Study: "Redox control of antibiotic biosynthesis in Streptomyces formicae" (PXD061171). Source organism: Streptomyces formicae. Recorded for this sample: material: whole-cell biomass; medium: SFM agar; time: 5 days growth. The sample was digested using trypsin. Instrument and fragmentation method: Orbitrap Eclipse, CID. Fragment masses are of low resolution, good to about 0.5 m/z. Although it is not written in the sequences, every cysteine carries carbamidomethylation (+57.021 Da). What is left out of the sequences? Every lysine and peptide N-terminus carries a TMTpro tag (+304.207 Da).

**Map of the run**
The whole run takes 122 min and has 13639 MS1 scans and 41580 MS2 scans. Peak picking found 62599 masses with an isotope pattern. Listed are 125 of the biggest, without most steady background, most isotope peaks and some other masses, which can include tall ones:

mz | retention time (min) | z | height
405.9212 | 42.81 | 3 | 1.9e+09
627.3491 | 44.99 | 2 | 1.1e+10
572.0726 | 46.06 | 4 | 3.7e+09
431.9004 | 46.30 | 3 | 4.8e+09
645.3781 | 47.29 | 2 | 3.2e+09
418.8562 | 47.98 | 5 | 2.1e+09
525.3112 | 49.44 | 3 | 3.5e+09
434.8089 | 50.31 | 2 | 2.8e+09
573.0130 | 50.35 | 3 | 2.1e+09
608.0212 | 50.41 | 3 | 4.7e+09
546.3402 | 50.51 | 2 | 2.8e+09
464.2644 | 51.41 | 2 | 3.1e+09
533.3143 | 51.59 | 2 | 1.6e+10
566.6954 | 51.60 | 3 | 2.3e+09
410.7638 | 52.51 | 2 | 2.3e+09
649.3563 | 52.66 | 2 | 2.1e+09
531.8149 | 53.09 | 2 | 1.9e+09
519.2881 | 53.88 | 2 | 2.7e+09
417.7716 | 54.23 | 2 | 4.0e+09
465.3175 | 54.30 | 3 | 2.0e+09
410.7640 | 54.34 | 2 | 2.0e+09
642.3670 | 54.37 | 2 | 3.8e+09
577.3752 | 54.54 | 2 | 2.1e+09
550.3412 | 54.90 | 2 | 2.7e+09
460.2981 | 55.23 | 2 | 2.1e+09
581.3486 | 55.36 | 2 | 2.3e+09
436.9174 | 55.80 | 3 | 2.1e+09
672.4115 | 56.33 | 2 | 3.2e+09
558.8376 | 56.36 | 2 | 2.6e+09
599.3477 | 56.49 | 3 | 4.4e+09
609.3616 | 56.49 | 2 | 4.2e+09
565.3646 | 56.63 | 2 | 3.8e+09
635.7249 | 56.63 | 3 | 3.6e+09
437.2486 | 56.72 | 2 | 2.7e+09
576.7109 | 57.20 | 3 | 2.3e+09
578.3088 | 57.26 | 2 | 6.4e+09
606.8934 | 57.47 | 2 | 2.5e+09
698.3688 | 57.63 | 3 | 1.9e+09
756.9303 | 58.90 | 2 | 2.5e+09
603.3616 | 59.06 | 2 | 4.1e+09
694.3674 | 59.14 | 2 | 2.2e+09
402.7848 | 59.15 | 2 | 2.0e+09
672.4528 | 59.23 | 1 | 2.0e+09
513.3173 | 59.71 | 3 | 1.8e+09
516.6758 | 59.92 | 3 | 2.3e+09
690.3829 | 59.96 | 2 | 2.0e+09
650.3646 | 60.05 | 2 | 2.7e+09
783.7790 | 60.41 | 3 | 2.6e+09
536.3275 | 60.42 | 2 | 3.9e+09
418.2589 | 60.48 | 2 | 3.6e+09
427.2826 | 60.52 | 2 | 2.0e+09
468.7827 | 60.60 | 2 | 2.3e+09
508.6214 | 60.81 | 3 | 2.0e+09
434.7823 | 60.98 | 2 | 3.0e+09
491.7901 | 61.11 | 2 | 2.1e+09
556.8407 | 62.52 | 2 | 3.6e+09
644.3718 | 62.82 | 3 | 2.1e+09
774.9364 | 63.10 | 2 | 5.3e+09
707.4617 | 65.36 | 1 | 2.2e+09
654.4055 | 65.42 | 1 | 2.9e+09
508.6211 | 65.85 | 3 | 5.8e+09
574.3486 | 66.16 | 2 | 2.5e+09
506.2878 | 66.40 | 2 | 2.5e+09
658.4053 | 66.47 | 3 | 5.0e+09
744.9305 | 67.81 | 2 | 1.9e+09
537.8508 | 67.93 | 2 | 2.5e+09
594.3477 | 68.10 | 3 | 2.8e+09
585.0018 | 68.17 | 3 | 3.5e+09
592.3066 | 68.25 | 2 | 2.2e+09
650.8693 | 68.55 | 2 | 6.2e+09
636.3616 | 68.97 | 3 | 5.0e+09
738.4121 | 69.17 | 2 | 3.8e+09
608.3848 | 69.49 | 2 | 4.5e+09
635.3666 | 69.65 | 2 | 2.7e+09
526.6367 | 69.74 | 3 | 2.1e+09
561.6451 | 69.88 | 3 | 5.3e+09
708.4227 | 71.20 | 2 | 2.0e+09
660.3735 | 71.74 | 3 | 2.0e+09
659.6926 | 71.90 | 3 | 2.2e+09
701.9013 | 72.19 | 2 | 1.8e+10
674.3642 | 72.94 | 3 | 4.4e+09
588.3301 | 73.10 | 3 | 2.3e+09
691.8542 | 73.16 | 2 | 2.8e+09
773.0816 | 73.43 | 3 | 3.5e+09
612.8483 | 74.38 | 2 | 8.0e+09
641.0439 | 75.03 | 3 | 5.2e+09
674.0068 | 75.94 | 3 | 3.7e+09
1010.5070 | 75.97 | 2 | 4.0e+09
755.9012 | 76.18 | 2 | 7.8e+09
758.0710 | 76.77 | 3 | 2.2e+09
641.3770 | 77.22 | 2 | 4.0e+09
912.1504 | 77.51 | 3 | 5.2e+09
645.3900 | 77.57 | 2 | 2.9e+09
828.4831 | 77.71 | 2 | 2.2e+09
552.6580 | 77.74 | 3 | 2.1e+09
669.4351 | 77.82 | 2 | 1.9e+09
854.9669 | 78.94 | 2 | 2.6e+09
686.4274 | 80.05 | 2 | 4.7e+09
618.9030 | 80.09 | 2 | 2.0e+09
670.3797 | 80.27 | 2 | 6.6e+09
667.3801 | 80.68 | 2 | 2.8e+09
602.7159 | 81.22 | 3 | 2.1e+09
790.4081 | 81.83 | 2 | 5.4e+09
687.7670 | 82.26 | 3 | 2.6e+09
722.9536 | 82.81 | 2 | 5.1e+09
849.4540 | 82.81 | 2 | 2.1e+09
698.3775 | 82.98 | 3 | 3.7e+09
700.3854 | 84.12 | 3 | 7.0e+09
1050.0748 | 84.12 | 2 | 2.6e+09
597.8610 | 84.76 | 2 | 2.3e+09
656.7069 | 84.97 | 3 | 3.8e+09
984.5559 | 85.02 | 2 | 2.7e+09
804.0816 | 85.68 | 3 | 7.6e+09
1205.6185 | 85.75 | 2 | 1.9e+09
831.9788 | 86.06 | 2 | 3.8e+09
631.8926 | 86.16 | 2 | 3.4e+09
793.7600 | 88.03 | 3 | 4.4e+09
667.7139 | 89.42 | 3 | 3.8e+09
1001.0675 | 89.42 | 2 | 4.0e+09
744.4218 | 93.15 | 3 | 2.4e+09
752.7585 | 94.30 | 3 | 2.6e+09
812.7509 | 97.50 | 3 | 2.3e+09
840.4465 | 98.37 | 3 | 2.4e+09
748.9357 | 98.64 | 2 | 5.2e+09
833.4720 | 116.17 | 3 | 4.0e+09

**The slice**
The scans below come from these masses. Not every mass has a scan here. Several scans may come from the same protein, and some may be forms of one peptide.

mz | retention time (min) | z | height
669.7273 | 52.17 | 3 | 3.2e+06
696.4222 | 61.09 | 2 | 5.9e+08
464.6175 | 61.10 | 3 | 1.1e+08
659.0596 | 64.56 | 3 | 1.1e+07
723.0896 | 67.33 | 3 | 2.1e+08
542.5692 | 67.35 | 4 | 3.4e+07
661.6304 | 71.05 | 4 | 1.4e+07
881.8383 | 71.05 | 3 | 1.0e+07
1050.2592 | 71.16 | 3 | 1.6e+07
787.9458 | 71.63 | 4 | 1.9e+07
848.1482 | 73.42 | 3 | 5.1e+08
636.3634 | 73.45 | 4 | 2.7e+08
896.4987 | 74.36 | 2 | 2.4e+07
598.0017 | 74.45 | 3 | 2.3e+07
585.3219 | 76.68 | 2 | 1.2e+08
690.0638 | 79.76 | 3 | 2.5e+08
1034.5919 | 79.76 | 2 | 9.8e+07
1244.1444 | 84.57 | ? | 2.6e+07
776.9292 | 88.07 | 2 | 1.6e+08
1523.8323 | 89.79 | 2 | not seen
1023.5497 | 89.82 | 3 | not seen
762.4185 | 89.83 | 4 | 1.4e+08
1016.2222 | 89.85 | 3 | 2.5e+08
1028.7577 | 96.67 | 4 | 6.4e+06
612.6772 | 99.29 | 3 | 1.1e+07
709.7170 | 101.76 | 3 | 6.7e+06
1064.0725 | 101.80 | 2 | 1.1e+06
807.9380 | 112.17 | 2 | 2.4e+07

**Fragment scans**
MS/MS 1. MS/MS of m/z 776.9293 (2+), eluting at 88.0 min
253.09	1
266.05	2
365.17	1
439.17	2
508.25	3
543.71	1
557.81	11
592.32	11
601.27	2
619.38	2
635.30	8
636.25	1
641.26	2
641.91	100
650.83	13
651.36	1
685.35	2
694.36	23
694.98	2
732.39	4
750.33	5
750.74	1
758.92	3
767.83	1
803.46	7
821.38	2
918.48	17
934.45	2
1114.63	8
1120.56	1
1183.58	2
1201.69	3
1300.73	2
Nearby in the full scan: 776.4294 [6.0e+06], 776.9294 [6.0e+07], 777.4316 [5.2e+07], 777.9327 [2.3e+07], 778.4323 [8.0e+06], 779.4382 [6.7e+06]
Top candidate: QSVIADPVSVSF
Chance of being right: 99%
Protein: Peptidase S8/S53 domain-containing protein (KY5_5080, A0A291QEW0)
Peaks accounted for:
- 253.09: y2+
- 439.17: y4+
- 601.27: b3-H2O+
- 619.38: b3+
- 635.30: y6+
- 636.25: y6+ M+1
- 750.33: y7+
- 821.38: y8+
- 918.48: b6+
- 934.45: y9+
- 1114.63: b8+
- 1201.69: b9+
- 1300.73: b10+

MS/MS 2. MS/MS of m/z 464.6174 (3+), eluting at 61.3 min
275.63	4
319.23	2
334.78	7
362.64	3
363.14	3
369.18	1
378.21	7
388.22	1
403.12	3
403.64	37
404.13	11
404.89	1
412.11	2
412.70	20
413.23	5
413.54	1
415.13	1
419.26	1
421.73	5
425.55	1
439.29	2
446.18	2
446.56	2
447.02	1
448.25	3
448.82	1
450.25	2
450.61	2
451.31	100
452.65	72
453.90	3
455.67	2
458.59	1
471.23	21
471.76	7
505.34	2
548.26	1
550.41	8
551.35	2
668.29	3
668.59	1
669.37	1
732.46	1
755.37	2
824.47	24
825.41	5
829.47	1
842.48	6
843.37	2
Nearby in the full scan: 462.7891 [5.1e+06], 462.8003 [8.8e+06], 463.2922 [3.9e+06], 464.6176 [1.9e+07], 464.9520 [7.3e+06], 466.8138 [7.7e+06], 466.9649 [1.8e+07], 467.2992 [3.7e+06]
Top candidate: SLYSSVK
Chance of being right: 99%
Protein: Peptidase S8/S53 domain-containing protein (KY5_5080, A0A291QEW0)
Peaks accounted for:
- 319.23: y3++
- 362.64: y4++
- 378.21: b4++
- 412.70: b5-H2O++
- 421.73: b5++
- 451.31: y1+
- 471.23: b6++
- 550.41: y2+
- 551.35: y2+ M+1
- 668.29: b3+
- 755.37: b4+
- 824.47: b5-H2O+
- 825.41: b5-H2O+ M+1
- 842.48: b5+
- 843.37: b5+ M+1

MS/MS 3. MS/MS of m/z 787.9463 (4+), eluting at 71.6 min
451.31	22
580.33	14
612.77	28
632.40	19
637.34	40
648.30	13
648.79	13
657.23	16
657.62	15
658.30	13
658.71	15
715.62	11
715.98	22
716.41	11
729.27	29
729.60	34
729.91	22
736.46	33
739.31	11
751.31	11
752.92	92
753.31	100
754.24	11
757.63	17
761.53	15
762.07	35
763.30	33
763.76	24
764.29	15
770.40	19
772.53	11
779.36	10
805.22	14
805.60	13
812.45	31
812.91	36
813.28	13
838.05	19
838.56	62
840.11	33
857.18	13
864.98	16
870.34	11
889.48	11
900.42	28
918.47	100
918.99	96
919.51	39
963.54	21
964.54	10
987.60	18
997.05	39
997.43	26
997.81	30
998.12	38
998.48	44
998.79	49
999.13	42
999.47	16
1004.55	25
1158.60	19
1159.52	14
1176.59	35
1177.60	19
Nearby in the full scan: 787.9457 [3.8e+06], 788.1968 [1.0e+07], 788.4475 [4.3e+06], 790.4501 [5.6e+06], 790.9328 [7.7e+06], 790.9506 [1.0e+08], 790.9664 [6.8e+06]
Top candidate: VLDTGVDATHPDLKDQVVGEK
Chance of being right: 99%
Protein: Peptidase S8/S53 domain-containing protein (KY5_5080, A0A291QEW0)
Peaks accounted for:
- 451.31: y1+
- 580.33: y2+
- 632.40: b3+
- 637.34: y3+
- 657.23: b10++
- 715.98: y14+++
- 729.60: b15+++
- 736.46: y4+
- 812.45: y9++
- 840.11: y18+++
- 870.34: y10++
- 889.48: b6+
- 918.47: y11++
- 963.54: y6+
- 964.54: y6+ M+1
- 1004.55: b7+
- 1158.60: b9-H2O+
- 1159.52: b9-H2O+ M+1
- 1176.59: b9+
- 1177.60: b9+ M+1

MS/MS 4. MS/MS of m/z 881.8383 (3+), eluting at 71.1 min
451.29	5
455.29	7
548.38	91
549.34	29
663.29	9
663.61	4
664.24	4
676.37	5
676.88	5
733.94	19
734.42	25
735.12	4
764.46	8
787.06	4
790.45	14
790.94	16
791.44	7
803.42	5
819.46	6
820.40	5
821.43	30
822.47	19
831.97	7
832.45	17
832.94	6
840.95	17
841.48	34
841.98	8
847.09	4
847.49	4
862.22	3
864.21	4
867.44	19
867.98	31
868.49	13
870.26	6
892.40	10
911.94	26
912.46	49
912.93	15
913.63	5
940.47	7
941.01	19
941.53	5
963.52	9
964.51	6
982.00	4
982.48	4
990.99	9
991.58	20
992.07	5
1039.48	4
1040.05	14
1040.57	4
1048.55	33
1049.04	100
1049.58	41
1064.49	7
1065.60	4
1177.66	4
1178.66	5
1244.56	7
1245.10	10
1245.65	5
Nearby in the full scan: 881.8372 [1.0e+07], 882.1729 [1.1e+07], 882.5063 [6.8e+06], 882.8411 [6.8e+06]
Top candidate: GKDEVTLDLTAAGTDPK
Chance of being right: 99%
Protein: Peptidase S8/S53 domain-containing protein (KY5_5080, A0A291QEW0)
Peaks accounted for:
- 451.29: y1+
- 455.29: b3++
- 548.38: y2+
- 549.34: y2+ M+1
- 663.29: y3+
- 733.94: b8++
- 764.46: y4+
- 790.94: b9++
- 821.43: y5+
- 822.47: y5+ M+1
- 832.45: b10-NH3++ or b10-H2O++
- 841.48: b10++
- 867.98: y14++
- 892.40: y6+
- 912.46: b12++
- 941.01: b13++
- 963.52: y7+
- 964.51: y7+ M+1
- 990.99: b14++
- 1040.05: b15-NH3++ or b15-H2O++
- 1049.04: b15++
- 1064.49: y8+
- 1065.60: y8+ M+1
- 1177.66: y9+

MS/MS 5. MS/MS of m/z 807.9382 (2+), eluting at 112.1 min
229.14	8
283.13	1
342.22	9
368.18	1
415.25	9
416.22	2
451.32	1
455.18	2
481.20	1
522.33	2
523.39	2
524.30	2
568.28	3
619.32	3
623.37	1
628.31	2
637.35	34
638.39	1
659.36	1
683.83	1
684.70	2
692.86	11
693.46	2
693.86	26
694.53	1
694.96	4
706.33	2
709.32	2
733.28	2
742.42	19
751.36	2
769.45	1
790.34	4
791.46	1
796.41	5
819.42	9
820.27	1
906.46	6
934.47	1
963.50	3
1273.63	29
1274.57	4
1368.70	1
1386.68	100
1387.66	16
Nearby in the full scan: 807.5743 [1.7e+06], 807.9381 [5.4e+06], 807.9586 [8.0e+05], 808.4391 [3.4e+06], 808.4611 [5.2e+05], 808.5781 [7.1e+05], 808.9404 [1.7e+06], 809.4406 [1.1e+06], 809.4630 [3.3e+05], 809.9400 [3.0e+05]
Top candidate: TGNEISGYLPLF
Chance of being right: 75%
Protein: Peptidase S8/S53 domain-containing protein (KY5_5080, A0A291QEW0), if the peptide is right
Peaks accounted for:
- 706.33: b4+
- 796.41: y7+
- 819.42: b5+
- 820.27: b5+ M+1
- 906.46: b6+
- 963.50: b7+

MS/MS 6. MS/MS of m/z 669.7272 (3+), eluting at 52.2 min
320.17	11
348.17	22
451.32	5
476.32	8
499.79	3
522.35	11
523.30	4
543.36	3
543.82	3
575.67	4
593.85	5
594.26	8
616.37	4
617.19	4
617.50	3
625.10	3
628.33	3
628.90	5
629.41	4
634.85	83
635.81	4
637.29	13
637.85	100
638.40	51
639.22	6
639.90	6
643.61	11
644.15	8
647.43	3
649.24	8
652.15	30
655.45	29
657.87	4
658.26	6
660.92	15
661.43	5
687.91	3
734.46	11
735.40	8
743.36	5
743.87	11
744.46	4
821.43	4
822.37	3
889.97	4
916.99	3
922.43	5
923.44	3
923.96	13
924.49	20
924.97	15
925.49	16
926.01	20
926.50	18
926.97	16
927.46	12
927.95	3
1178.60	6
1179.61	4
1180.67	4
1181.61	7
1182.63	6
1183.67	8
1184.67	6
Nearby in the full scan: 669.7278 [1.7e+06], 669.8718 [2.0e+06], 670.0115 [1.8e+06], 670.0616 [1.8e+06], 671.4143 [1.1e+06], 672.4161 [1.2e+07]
Top candidate: KNFSTSPDAK
Chance of being right: 90%
Protein: Peptidase S8/S53 domain-containing protein (KY5_5080, A0A291QEW0)
Peaks accounted for:
- 451.32: y1+
- 522.35: y2+
- 523.30: y2+ M+1
- 543.36: b4++
- 594.26: b5++
- 637.29: y3+
- 637.85: b6++
- 734.46: y4+
- 743.87: b8++
- 821.43: y5+
- 922.43: y6+
- 923.44: y6+ M+1

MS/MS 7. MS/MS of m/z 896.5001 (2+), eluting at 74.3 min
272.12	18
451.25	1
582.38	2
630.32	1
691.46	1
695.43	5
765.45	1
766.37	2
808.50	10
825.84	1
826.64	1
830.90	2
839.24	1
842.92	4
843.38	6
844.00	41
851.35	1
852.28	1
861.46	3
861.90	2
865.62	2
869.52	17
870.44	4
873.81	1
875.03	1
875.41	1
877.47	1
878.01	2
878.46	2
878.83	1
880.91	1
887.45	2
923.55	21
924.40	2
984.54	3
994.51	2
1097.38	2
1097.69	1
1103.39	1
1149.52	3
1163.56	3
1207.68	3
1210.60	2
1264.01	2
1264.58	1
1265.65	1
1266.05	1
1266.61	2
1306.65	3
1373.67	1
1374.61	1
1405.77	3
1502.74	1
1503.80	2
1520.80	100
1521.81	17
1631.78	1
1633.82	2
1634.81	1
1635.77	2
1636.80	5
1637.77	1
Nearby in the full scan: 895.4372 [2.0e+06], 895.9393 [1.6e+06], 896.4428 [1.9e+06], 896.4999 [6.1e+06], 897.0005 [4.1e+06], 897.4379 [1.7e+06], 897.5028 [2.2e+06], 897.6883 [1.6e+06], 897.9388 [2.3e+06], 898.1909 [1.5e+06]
Top candidate: GGYILN(+0.98)ANVVVDPR
Chance of being right: 99%
Protein: Peptidase S8/S53 domain-containing protein (KY5_5080, A0A291QEW0)
Peaks accounted for:
- 272.12: y2+
- 582.38: b3+
- 695.43: b4+
- 808.50: b5+
- 869.52: y8+
- 870.44: y8+ M+1
- 923.55: b6+
- 924.40: b6+ M+1
- 984.54: y9+
- 994.51: b7+
- 1207.68: b9+
- 1306.65: b10+
- 1405.77: b11+
- 1520.80: b12+
- 1521.81: b12+ M+1

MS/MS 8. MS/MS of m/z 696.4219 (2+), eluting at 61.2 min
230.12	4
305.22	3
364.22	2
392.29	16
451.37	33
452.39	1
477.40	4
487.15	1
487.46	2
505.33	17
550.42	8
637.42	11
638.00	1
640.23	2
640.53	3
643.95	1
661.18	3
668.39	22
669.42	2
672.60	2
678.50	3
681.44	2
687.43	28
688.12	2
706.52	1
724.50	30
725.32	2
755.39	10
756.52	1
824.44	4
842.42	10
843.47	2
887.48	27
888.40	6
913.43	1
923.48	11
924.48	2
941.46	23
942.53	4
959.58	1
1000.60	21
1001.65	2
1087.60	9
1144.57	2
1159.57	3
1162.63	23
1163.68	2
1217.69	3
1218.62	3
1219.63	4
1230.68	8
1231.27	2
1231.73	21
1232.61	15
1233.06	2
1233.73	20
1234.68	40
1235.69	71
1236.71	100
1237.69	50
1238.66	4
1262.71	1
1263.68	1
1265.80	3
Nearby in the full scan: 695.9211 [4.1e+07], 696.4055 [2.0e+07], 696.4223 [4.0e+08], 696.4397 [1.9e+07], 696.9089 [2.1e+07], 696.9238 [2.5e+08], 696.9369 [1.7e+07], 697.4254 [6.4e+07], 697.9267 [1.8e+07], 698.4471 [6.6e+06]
Same neutral mass as scan 2, in a different charge state and at about the same time. Recurring here: scan 2's b3+, b4+, b5+, y1+ and y2+.
Top candidate: SLYSSVK
Chance of being right: 99%
Protein: Peptidase S8/S53 domain-containing protein (KY5_5080, A0A291QEW0)
Peaks accounted for:
- 364.22: a1+
- 392.29: b1+
- 451.37: y1+
- 452.39: y1+ M+1
- 477.40: a2+
- 505.33: b2+
- 550.42: y2+
- 637.42: y3+
- 640.53: a3+
- 668.39: b3+
- 669.42: b3+ M+1
- 687.43: precursor-H2O++
- 724.50: y4+
- 725.32: y4+ M+1
- 755.39: b4+
- 756.52: b4+ M+1
- 824.44: b5-H2O+
- 842.42: b5+
- 843.47: b5+ M+1
- 887.48: y5+
- 888.40: y5+ M+1
- 923.48: b6-H2O+
- 924.48: b6-H2O+ M+1
- 941.46: b6+
- 942.53: b6+ M+1
- 1000.60: y6+
- 1001.65: y6+ M+1

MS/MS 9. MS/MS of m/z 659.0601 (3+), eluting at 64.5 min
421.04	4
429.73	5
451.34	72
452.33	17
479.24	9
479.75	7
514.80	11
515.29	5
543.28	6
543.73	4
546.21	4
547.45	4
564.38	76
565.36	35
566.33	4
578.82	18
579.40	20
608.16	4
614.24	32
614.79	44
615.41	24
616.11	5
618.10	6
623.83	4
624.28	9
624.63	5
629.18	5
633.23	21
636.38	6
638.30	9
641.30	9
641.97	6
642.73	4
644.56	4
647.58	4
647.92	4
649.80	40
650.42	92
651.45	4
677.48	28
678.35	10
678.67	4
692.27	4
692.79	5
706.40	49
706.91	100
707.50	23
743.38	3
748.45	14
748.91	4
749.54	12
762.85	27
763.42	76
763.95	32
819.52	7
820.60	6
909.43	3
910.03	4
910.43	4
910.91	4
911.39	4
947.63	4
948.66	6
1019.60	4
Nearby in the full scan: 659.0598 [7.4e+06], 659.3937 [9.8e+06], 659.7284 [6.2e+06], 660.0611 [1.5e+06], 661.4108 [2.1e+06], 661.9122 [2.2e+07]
Top candidate: M(+15.99)ATPHVAGAAAILK
Chance of being right: 98%
Protein: Peptidase S8/S53 domain-containing protein (KY5_5080, A0A291QEW0)
Peaks accounted for:
- 451.34: y1+
- 479.24: b6++ or y12-H2O+++
- 514.80: b7++
- 543.28: b8++
- 564.38: y2+
- 565.36: y2+ M+1
- 578.82: b9++
- 614.79: b10++
- 624.28: b3+
- 641.30: b11-H2O++ or b11-NH3++
- 649.80: b11++
- 677.48: y3+
- 678.35: y3+ M+1
- 706.40: b12++
- 748.45: y4+
- 763.42: b13++
- 819.52: y5+
- 947.63: y7+

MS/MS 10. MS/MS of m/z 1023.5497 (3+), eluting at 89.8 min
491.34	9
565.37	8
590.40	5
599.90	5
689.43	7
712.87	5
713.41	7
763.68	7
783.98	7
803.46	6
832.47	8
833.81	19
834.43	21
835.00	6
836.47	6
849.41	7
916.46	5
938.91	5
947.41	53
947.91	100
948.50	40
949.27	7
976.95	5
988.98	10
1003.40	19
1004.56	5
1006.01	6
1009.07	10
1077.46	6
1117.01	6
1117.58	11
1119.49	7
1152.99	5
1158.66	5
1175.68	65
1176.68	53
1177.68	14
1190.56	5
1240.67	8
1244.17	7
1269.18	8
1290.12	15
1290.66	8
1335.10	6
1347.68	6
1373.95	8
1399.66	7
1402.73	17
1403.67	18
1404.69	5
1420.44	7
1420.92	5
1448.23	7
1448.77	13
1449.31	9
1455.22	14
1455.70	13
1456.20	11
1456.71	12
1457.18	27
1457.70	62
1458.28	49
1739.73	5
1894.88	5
Top candidate: no confident match

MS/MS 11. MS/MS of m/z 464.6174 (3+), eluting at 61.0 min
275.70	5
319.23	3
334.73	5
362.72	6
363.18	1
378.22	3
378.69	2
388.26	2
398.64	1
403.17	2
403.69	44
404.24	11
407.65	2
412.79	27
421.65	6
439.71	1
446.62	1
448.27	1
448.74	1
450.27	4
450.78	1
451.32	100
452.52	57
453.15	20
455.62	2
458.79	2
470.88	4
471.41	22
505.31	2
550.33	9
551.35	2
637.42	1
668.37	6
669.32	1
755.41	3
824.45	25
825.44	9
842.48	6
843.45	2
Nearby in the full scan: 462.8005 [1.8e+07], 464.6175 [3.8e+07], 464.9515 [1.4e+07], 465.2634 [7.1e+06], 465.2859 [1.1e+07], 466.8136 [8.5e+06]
Same precursor as scan 2 and at about the same time. Recurring here: that scan's b4++, b5+, b5++, b6++, y1+, y2+, y3++ and y4++.
Top candidate: SLYSSVK
Chance of being right: 99%
Protein: Peptidase S8/S53 domain-containing protein (KY5_5080, A0A291QEW0)
Peaks accounted for:
- 275.70: y2++
- 319.23: y3++
- 334.73: b3++
- 362.72: y4++
- 378.22: b4++
- 412.79: b5-H2O++
- 421.65: b5++
- 451.32: y1+
- 471.41: b6++
- 505.31: b2+
- 550.33: y2+
- 551.35: y2+ M+1
- 668.37: b3+
- 669.32: b3+ M+1
- 755.41: b4+
- 824.45: b5-H2O+
- 825.44: b5-H2O+ M+1
- 842.48: b5+
- 843.45: b5+ M+1

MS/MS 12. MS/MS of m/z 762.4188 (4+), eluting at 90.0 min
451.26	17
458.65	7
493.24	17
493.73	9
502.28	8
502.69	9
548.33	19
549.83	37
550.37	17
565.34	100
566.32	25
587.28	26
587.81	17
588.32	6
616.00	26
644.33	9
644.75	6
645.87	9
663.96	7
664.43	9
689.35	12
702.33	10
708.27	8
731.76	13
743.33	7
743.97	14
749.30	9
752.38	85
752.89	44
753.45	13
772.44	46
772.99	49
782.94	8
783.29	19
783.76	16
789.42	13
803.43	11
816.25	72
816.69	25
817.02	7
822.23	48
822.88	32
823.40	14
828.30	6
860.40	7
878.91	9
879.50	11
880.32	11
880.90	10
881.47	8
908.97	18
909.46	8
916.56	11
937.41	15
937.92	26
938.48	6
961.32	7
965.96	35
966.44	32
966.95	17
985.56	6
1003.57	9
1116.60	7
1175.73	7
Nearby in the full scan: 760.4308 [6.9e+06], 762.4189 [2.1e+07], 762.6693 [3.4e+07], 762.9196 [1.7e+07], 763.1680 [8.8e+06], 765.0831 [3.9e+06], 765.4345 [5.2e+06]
Top candidate: ADVVNLSLGGGDTPGVDPLEATVNK
Chance of being right: 99%
Protein: Peptidase S8/S53 domain-containing protein (KY5_5080, A0A291QEW0)
Peaks accounted for:
- 451.26: y1+
- 548.33: y2-NH3+
- 565.34: y2+
- 566.32: y2+ M+1
- 645.87: y9++
- 664.43: y3+
- 689.35: b4+
- 702.33: b12++
- 743.33: b13-H2O++
- 752.38: b13++
- 772.44: y12++
- 803.43: b5+
- 822.88: y13++
- 878.91: b16++
- 880.90: y14++
- 908.97: y15++
- 916.56: b6+
- 937.92: y16++
- 965.96: y17++
- 1003.57: b7+
- 1116.60: b8+
- 1175.73: y8+

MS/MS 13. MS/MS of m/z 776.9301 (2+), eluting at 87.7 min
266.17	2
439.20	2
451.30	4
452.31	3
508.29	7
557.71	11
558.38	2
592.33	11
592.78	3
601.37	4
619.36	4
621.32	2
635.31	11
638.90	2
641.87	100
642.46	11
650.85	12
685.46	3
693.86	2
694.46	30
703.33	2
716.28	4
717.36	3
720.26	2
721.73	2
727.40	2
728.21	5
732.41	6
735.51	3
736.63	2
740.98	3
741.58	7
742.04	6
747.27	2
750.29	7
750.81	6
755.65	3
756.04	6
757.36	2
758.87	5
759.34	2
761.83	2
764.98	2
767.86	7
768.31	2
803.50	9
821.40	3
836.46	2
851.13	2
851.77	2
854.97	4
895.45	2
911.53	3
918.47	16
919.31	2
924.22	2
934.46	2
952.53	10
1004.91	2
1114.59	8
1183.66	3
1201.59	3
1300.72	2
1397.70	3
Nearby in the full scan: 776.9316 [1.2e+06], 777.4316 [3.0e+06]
Same precursor as scan 1 and at about the same time. Shared peaks include scan 1's b8+, b9+, b10+, y4+, y6+, y7+, y8+ and y9+.
Top candidate: QSVIADPVSVSF
Chance of being right: 99%
Protein: Peptidase S8/S53 domain-containing protein (KY5_5080, A0A291QEW0)
Peaks accounted for:
- 439.20: y4+
- 601.37: b3-H2O+
- 619.36: b3+
- 635.31: y6+
- 750.29: y7+
- 767.86: precursor-H2O++
- 803.50: b5+
- 821.40: y8+
- 918.47: b6+
- 919.31: b6+ M+1
- 934.46: y9+
- 1114.59: b8+
- 1183.66: b9-H2O+
- 1201.59: b9+
- 1300.72: b10+

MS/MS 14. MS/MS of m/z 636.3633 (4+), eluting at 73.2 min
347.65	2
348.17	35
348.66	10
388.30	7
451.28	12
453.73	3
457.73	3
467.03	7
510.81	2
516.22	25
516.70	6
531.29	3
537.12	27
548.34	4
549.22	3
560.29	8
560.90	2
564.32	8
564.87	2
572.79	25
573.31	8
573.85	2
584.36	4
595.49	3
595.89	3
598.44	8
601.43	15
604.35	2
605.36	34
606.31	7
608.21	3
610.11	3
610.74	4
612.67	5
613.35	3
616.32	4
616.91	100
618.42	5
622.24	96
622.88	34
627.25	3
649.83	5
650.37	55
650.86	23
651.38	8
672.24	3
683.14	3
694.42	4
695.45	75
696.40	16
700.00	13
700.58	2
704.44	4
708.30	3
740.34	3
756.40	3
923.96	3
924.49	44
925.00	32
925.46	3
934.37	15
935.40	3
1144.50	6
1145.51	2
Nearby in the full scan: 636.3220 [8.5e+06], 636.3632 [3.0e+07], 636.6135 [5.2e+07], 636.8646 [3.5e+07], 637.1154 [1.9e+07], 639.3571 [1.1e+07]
Top candidate: VGENDDPLVGDKPFK
Chance of being right: 99%
Protein: Peptidase S8/S53 domain-containing protein (KY5_5080, A0A291QEW0)
Peaks accounted for:
- 348.17: y3++
- 451.28: y1+
- 516.22: b7++
- 537.12: y9+++
- 572.79: b8++
- 598.44: y2+
- 622.24: b9++
- 650.86: b10++
- 695.45: y3+
- 696.40: y3+ M+1
- 700.00: y7++
- 704.44: b4+
- 924.49: b12++
- 934.37: b6+
- 935.40: b6+ M+1
- 1144.50: b8+
- 1145.51: b8+ M+1

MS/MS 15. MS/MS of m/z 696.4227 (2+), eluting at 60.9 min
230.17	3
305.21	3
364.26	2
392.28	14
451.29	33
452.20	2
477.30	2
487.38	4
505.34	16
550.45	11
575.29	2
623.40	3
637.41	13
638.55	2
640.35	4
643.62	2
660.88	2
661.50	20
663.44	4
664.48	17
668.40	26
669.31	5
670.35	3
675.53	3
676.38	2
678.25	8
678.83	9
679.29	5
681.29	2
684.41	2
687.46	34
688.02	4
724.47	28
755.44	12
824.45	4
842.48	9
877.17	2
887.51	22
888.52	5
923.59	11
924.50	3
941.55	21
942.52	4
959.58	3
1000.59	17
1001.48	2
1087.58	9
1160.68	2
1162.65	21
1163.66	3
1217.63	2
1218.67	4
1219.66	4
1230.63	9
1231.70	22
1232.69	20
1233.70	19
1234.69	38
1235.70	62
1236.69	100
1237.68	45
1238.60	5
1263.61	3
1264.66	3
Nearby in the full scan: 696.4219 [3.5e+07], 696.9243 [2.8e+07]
Same neutral mass as scan 2, at another charge and at about the same time. The peaks in common include scan 2's b3+, b4+, b5+, y1+ and y2+.
Top candidate: SLYSSVK
Chance of being right: 99%
Protein: Peptidase S8/S53 domain-containing protein (KY5_5080, A0A291QEW0)
Peaks accounted for:
- 364.26: a1+
- 392.28: b1+
- 451.29: y1+
- 452.20: y1+ M+1
- 477.30: a2+
- 487.38: b2-H2O+
- 505.34: b2+
- 550.45: y2+
- 637.41: y3+
- 638.55: y3+ M+1
- 640.35: a3+
- 668.40: b3+
- 669.31: b3+ M+1
- 687.46: precursor-H2O++
- 724.47: y4+
- 755.44: b4+
- 824.45: b5-H2O+
- 842.48: b5+
- 887.51: y5+
- 888.52: y5+ M+1
- 923.59: b6-H2O+
- 924.50: b6-H2O+ M+1
- 941.55: b6+
- 942.52: b6+ M+1
- 1000.59: y6+
- 1001.48: y6+ M+1

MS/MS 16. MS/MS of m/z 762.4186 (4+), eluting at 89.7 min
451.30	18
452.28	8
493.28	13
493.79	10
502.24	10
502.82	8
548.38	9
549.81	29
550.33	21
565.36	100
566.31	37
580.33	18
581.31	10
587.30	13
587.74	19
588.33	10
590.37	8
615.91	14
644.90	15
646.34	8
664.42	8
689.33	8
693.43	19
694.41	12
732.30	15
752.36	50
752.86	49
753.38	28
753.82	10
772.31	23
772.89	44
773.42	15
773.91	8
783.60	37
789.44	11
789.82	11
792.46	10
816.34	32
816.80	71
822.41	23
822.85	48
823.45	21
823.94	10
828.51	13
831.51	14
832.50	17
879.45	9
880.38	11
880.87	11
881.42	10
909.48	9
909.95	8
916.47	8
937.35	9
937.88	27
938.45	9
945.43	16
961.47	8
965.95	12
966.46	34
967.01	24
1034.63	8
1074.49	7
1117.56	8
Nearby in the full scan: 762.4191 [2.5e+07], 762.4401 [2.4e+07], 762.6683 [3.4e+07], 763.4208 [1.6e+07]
Same precursor as scan 12 and at about the same time. Recurring here: that scan's b4+, b6+, b13++, y1+, y2+, y3+, y12++ and y13++.
Top candidate: ADVVNLSLGGGDTPGVDPLEATVNK
Chance of being right: 99%
Protein: Peptidase S8/S53 domain-containing protein (KY5_5080, A0A291QEW0)
Peaks accounted for:
- 451.30: y1+
- 548.38: y2-NH3+
- 565.36: y2+
- 566.31: y2+ M+1
- 590.37: b3+
- 664.42: y3+
- 689.33: b4+
- 752.36: b13++
- 772.89: y12++
- 822.85: y13++
- 880.38: y14++
- 916.47: b6+
- 966.46: y17++

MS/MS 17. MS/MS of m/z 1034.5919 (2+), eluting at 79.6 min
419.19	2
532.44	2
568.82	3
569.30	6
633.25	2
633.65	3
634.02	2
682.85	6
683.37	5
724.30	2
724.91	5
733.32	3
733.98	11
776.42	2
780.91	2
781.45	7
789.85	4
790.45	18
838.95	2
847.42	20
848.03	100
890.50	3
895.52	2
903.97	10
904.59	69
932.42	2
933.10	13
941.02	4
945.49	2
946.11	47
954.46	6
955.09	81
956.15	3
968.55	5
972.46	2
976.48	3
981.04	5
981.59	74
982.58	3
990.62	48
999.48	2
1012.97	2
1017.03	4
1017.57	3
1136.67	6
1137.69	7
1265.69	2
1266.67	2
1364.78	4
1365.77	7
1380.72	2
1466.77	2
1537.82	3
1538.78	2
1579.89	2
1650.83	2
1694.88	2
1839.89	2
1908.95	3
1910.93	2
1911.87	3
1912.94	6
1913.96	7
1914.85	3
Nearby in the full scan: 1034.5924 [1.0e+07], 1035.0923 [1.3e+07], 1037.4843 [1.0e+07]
Top candidate: NLGKDEVTLDLTAA
Chance of being right: 99%
Protein: Peptidase S8/S53 domain-containing protein (KY5_5080, A0A291QEW0)
Peaks accounted for:
- 419.19: b1+
- 532.44: b2+
- 790.45: b9++
- 847.42: b10++
- 903.97: b11++
- 932.42: y9+
- 1136.67: b5+
- 1265.69: b6+
- 1364.78: b7+

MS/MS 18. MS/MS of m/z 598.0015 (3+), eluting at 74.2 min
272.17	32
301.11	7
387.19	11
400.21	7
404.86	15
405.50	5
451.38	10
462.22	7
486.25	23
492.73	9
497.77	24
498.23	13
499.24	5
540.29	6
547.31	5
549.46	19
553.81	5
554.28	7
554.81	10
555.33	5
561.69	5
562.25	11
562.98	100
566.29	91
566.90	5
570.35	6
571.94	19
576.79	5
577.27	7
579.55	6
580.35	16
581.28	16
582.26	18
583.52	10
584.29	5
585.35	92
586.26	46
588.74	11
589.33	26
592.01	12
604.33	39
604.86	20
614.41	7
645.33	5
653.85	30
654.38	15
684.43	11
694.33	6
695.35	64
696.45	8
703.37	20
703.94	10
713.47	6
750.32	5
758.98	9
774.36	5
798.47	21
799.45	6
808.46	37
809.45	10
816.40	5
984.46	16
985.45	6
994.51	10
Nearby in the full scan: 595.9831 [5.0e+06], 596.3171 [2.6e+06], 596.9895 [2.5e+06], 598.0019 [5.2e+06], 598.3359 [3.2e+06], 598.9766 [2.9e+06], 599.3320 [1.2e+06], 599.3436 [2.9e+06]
The same neutral mass as scan 7, in a different charge state and at about the same time. Recurring here: scan 7's b3+, b4+, b5+, b7+, y2+ and y9+.
Top candidate: GGYILN(+0.98)ANVVVDPR
Chance of being right: 95%
Protein: Peptidase S8/S53 domain-containing protein (KY5_5080, A0A291QEW0)
Peaks accounted for:
- 272.17: y2+
- 387.19: y3+
- 404.86: b5++
- 486.25: y4+
- 492.73: y9++
- 497.77: b7++
- 540.29: y10-H2O++
- 549.46: y10++
- 554.28: a3+
- 554.81: b8++
- 582.26: b3+
- 585.35: y5+
- 586.26: y5+ M+1
- 592.01: precursor-H2O+++
- 604.33: b9++
- 653.85: b10++
- 684.43: y6+
- 694.33: b11-H2O++
- 695.35: b4+
- 696.45: b4+ M+1
- 703.37: b11++
- 798.47: y7+
- 799.45: y7+ M+1
- 808.46: b5+
- 984.46: y9+
- 985.45: y9+ M+1
- 994.51: b7+

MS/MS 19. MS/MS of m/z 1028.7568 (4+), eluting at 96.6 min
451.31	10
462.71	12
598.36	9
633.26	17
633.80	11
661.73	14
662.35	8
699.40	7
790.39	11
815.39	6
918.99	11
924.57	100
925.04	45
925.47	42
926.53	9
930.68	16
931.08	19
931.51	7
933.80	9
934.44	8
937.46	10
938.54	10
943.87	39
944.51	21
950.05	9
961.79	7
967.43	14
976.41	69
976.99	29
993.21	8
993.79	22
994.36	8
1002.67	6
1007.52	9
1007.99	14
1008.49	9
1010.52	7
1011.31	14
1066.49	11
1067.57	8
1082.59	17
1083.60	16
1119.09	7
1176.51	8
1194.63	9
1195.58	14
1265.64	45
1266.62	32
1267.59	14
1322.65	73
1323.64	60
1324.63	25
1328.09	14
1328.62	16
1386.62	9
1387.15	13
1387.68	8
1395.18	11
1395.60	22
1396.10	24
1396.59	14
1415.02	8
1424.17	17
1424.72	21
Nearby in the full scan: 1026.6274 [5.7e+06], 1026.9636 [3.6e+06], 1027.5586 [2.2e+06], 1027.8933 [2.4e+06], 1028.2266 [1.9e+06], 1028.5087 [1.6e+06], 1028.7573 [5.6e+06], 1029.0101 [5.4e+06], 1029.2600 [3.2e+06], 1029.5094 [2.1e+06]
Top candidate: WGLEFEQAGPPDEDGFPTTEASYSLGTPQTFK as its M+1 isotope
Chance of being right: 90%
Protein: Peptidase S8/S53 domain-containing protein (KY5_5080, A0A291QEW0)
Peaks accounted for:
- 451.31: y1+
- 598.36: y2+
- 699.40: y3+
- 790.39: b4+
- 924.57: y5+
- 937.46: b5+
- 1007.52: y16-H2O++ or y6-H2O+
- 1066.49: b6+
- 1067.57: b6+ M+1
- 1082.59: y7+
- 1194.63: b7+
- 1195.58: y8+
- 1265.64: b8+
- 1266.62: b8+ M+1
- 1322.65: b9+
- 1323.64: b9+ M+1
- 1395.18: y23++
- 1424.17: y24++

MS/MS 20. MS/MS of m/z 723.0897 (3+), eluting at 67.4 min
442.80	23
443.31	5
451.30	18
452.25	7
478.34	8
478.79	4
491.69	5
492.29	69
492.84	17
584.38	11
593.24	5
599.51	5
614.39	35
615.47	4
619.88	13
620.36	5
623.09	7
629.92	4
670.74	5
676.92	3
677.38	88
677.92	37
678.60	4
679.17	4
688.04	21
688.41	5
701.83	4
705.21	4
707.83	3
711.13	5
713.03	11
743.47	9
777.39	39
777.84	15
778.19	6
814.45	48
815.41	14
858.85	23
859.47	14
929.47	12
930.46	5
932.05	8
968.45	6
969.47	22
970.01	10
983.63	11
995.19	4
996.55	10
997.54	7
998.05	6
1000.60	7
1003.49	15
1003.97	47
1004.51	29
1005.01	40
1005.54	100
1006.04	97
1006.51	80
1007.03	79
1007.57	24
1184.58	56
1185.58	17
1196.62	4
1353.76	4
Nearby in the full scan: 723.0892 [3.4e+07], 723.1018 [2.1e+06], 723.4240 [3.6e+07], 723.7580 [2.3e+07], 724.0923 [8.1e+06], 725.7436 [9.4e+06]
Top candidate: FKVPSADAEYK
Chance of being right: 99%
Protein: Peptidase S8/S53 domain-containing protein (KY5_5080, A0A291QEW0)
Peaks accounted for:
- 442.80: b2++
- 451.30: y1+
- 492.29: b3++
- 614.39: y2+
- 615.47: y2+ M+1
- 619.88: b6++
- 677.38: b7++
- 713.03: b8++
- 743.47: y3+
- 777.39: b9++
- 814.45: y4+
- 815.41: y4+ M+1
- 859.47: b10++
- 929.47: y5+
- 930.46: y5+ M+1
- 983.63: b3+
- 1000.60: y6+
- 1184.58: y8+
- 1185.58: y8+ M+1
- 1353.76: b7+

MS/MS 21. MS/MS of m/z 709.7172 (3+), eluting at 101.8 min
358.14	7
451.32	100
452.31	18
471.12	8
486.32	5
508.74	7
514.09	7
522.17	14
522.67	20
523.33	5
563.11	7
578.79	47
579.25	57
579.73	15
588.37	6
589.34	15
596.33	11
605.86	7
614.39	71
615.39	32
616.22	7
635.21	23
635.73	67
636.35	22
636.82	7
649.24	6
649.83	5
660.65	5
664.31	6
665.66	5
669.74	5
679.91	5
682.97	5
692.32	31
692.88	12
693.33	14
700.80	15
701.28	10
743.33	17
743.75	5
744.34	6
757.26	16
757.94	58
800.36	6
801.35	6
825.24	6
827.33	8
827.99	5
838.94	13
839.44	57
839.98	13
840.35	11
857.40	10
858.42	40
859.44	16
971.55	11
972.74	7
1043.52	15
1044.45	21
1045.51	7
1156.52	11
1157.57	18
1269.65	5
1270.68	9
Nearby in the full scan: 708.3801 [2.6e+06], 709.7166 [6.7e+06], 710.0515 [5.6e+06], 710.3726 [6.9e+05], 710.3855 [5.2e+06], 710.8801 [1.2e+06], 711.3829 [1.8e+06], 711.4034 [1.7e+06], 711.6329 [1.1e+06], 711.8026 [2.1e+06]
Top candidate: AGYGFGWLLDEYK
Chance of being right: 99%
Protein: Peptidase S8/S53 domain-containing protein (KY5_5080, A0A291QEW0)
Peaks accounted for:
- 451.32: y1+
- 452.31: y1+ M+1
- 486.32: y5++
- 522.67: b7++
- 579.25: b8++
- 596.33: b3+
- 614.39: y2+
- 615.39: y2+ M+1
- 635.73: y7++ or b9++
- 664.31: y8++
- 692.88: b10++
- 743.33: y3+
- 757.26: b11++ or y10-H2O++
- 800.36: b5+
- 838.94: b12++ or y11-H2O++
- 857.40: b6+
- 858.42: y4+
- 859.44: y4+ M+1
- 971.55: y5+
- 972.74: y5+ M+1
- 1043.52: b7+
- 1156.52: b8+
- 1269.65: b9+
- 1270.68: y7+

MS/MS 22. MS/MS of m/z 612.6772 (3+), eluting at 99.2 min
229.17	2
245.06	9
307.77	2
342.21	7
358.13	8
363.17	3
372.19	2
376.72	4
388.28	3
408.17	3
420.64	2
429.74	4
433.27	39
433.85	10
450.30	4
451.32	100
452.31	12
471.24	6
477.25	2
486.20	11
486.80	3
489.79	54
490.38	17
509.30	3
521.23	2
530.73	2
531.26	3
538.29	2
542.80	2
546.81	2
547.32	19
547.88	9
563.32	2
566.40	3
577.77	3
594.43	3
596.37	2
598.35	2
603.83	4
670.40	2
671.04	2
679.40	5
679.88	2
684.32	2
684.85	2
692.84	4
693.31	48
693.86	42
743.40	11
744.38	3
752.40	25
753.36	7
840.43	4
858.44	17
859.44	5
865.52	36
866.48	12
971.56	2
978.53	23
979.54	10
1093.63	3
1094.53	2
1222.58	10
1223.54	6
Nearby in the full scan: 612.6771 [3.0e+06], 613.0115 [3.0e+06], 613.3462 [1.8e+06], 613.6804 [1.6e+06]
Against scan 21, the neutral mass is about 291.12 Da lighter. The peaks in common include that scan's y1+, y3+, y4+, y5+ and y5++. Moved by the same mass: scan 21's b5+ to 509.30 (b2+ here), b6+ to 566.40 (b3+ here), b7+ to 752.40 (b4+ here), b8+ to 865.52 (b5+ here), b9+ to 978.53 (b6+ here).
Top candidate: GFGWLLDEYK
Chance of being right: 99%
Protein: Peptidase S8/S53 domain-containing protein (KY5_5080, A0A291QEW0)
Peaks accounted for:
- 307.77: y2++
- 429.74: y4++
- 433.27: b5++ or y1-H2O+
- 451.32: y1+
- 452.31: y1+ M+1
- 477.25: y5-H2O++
- 486.20: y5++
- 489.79: b6++
- 509.30: b2+
- 538.29: a3+
- 542.80: y6++
- 547.32: b7++
- 566.40: b3+
- 596.37: y2-H2O+
- 684.32: b9-H2O++
- 693.31: b9++
- 743.40: y3+
- 744.38: y3+ M+1
- 752.40: b4+
- 753.36: b4+ M+1
- 840.43: y4-H2O+
- 858.44: y4+
- 859.44: y4+ M+1
- 865.52: b5+
- 866.48: b5+ M+1
- 971.56: y5+
- 978.53: b6+
- 979.54: b6+ M+1
- 1093.63: b7+
- 1094.53: b7+ M+1
- 1222.58: b8+
- 1223.54: b8+ M+1

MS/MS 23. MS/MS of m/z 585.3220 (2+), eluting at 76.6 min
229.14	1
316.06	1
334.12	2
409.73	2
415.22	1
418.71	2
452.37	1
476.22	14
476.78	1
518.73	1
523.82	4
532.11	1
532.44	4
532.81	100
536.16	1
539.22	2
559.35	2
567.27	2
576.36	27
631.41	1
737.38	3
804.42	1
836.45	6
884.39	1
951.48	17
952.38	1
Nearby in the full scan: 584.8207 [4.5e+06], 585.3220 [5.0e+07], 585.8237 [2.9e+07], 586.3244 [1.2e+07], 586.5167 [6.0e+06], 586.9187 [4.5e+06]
Top candidate: FSPTVDLS
Chance of being right: 99%
Protein: Peptidase S8/S53 domain-containing protein (KY5_5080, A0A291QEW0)
Peaks accounted for:
- 334.12: y3+
- 539.22: b2+
- 576.36: precursor-H2O++
- 737.38: b4+
- 836.45: b5+
- 951.48: b6+
- 952.38: b6+ M+1

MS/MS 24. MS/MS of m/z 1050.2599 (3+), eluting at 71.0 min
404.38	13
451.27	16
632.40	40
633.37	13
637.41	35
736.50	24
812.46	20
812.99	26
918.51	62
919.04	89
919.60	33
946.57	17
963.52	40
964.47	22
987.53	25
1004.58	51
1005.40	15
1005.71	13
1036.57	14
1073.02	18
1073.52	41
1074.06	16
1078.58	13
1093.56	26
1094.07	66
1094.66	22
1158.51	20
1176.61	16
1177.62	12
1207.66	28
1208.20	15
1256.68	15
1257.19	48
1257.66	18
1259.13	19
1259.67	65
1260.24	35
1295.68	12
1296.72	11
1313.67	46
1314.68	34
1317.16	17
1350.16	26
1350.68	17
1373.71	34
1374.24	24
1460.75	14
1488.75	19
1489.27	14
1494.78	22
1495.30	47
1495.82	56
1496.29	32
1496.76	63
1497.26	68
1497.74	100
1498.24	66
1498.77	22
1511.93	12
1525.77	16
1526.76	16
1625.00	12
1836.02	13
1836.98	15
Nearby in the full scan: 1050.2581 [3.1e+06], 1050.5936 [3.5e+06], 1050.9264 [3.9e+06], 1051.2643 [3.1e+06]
Same neutral mass as scan 3, in a different charge state. Shared peaks include scan 3's b3+, b7+, b9+, y1+, y3+, y4+ and y6+.
Top candidate: VLDTGVDATHPDLKDQVVGEK
Chance of being right: 99%
Protein: Peptidase S8/S53 domain-containing protein (KY5_5080, A0A291QEW0)
Peaks accounted for:
- 404.38: b1+
- 451.27: y1+
- 632.40: b3+
- 633.37: b3+ M+1
- 637.41: y3+
- 736.50: y4+
- 812.99: y9++
- 919.04: y11++
- 946.57: y6-NH3+
- 963.52: y6+
- 964.47: y6+ M+1
- 987.53: y12++ or b7-NH3+
- 1004.58: b7+
- 1005.40: b7+ M+1
- 1036.57: b14++
- 1073.52: y14++
- 1078.58: y7+
- 1094.07: b15++
- 1176.61: b9+
- 1177.62: b9+ M+1
- 1207.66: b17++
- 1257.19: b18++
- 1259.67: y18++
- 1295.68: b10-H2O+
- 1296.72: b10-H2O+ M+1
- 1313.67: b10+
- 1314.68: b10+ M+1
- 1317.16: y19++
- 1350.16: b20++
- 1373.71: y20++
- 1525.77: b12+
- 1526.76: b12+ M+1
- 1836.02: y11+
- 1836.98: y11+ M+1

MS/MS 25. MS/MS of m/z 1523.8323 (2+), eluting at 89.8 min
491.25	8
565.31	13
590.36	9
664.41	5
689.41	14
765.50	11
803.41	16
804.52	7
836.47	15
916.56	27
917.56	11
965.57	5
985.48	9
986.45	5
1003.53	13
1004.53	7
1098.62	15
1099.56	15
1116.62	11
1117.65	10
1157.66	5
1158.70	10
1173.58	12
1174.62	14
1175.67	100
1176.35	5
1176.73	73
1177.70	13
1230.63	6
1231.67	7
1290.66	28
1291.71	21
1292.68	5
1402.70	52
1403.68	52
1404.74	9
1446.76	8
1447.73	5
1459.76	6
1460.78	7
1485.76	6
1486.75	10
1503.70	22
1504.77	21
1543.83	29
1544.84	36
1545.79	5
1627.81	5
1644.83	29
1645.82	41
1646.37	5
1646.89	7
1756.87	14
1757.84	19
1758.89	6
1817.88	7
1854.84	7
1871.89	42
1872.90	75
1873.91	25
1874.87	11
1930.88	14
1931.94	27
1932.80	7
The same neutral mass as scan 12, at another charge and at about the same time. Recurring here: scan 12's b4+, b5+, b6+, b7+, b8+, y2+, y3+ and y8+.
Top candidate: ADVVNLSLGGGDTPGVDPLEATVNK
Chance of being right: 99%
Protein: Peptidase S8/S53 domain-containing protein (KY5_5080, A0A291QEW0)
Peaks accounted for:
- 491.25: b2+
- 565.31: y2+
- 590.36: b3+
- 664.41: y3+
- 689.41: b4+
- 765.50: y4+
- 803.41: b5+
- 804.52: b5+ M+1
- 836.47: y5+
- 916.56: b6+
- 917.56: b6+ M+1
- 965.57: y6+
- 985.48: b7-H2O+
- 1003.53: b7+
- 1004.53: b7+ M+1
- 1098.62: b8-H2O+
- 1116.62: b8+
- 1117.65: b8+ M+1
- 1157.66: y8-H2O+
- 1158.70: y8-NH3+
- 1173.58: b9+
- 1175.67: y8+
- 1230.63: b10+
- 1290.66: y9+
- 1291.71: y9+ M+1
- 1402.70: b12+
- 1403.68: b12+ M+1
- 1446.76: y11+
- 1447.73: y11+ M+1
- 1485.76: b13-H2O+
- 1486.75: b13-NH3+
- 1503.70: b13+
- 1504.77: b13+ M+1
- 1543.83: y12+
- 1627.81: y13-NH3+
- 1644.83: y13+
- 1756.87: b16+
- 1854.84: b17-NH3+
- 1871.89: b17+
- 1873.91: y16+
- 1874.87: y16+ M+1
- 1930.88: y17+

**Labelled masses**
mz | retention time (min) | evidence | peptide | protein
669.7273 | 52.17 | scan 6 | KNFSTSPDAK | Peptidase S8/S53 domain-containing protein (A0A291QEW0)
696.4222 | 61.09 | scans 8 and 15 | SLYSSVK | Peptidase S8/S53 domain-containing protein (A0A291QEW0)
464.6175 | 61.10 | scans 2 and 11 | SLYSSVK | Peptidase S8/S53 domain-containing protein (A0A291QEW0)
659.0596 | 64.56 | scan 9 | M(+15.99)ATPHVAGAAAILK | Peptidase S8/S53 domain-containing protein (A0A291QEW0)
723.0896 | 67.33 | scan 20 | FKVPSADAEYK | Peptidase S8/S53 domain-containing protein (A0A291QEW0)
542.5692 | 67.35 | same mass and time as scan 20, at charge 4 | FKVPSADAEYK | Peptidase S8/S53 domain-containing protein (A0A291QEW0)
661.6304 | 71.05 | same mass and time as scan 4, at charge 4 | GKDEVTLDLTAAGTDPK | Peptidase S8/S53 domain-containing protein (A0A291QEW0)
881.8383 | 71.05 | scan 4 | GKDEVTLDLTAAGTDPK | Peptidase S8/S53 domain-containing protein (A0A291QEW0)
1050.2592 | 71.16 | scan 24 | VLDTGVDATHPDLKDQVVGEK | Peptidase S8/S53 domain-containing protein (A0A291QEW0)
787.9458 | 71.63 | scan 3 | VLDTGVDATHPDLKDQVVGEK | Peptidase S8/S53 domain-containing protein (A0A291QEW0)
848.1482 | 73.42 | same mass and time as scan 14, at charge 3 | VGENDDPLVGDKPFK | Peptidase S8/S53 domain-containing protein (A0A291QEW0)
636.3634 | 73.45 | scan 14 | VGENDDPLVGDKPFK | Peptidase S8/S53 domain-containing protein (A0A291QEW0)
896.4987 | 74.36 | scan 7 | GGYILN(+0.98)ANVVVDPR | Peptidase S8/S53 domain-containing protein (A0A291QEW0)
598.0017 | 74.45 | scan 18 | GGYILN(+0.98)ANVVVDPR | Peptidase S8/S53 domain-containing protein (A0A291QEW0)
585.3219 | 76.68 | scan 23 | FSPTVDLS | Peptidase S8/S53 domain-containing protein (A0A291QEW0)
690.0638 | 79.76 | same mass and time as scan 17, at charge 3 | NLGKDEVTLDLTAA | Peptidase S8/S53 domain-containing protein (A0A291QEW0)
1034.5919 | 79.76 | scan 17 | NLGKDEVTLDLTAA | Peptidase S8/S53 domain-containing protein (A0A291QEW0)
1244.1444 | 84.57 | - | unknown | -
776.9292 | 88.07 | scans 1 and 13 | QSVIADPVSVSF | Peptidase S8/S53 domain-containing protein (A0A291QEW0)
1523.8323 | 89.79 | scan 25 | ADVVNLSLGGGDTPGVDPLEATVNK | Peptidase S8/S53 domain-containing protein (A0A291QEW0)
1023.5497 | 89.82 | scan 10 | unknown | -
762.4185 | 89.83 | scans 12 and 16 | ADVVNLSLGGGDTPGVDPLEATVNK | Peptidase S8/S53 domain-containing protein (A0A291QEW0)
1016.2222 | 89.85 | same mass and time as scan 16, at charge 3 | ADVVNLSLGGGDTPGVDPLEATVNK | Peptidase S8/S53 domain-containing protein (A0A291QEW0)
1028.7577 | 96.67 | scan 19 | WGLEFEQAGPPDEDGFPTTEASYSLGTPQTFK as its M+1 isotope | Peptidase S8/S53 domain-containing protein (A0A291QEW0)
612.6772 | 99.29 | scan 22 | GFGWLLDEYK | Peptidase S8/S53 domain-containing protein (A0A291QEW0)
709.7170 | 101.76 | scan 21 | AGYGFGWLLDEYK | Peptidase S8/S53 domain-containing protein (A0A291QEW0)
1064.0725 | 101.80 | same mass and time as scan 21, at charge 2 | AGYGFGWLLDEYK | Peptidase S8/S53 domain-containing protein (A0A291QEW0)
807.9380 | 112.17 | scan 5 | TGNEISGYLPLF (uncertain) | Peptidase S8/S53 domain-containing protein (A0A291QEW0), if the peptide is right

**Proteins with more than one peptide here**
- Scans 1, 2, 3, 4, 6, 7, 8, 9, 11, 12, 13, 14, 15, 16, 17, 18, 19, 20, 21, 22, 23, 24 and 25: 15 peptides of Peptidase S8/S53 domain-containing protein (KY5_5080, A0A291QEW0). These scans cover residues 236-265, 327-351, 449-462, 504-515, 536-554, 671-684, 741-753, 864-895, 943-949, 959-982 and 1023-1030 of its 1115 residues. Scan 5 may belong here too.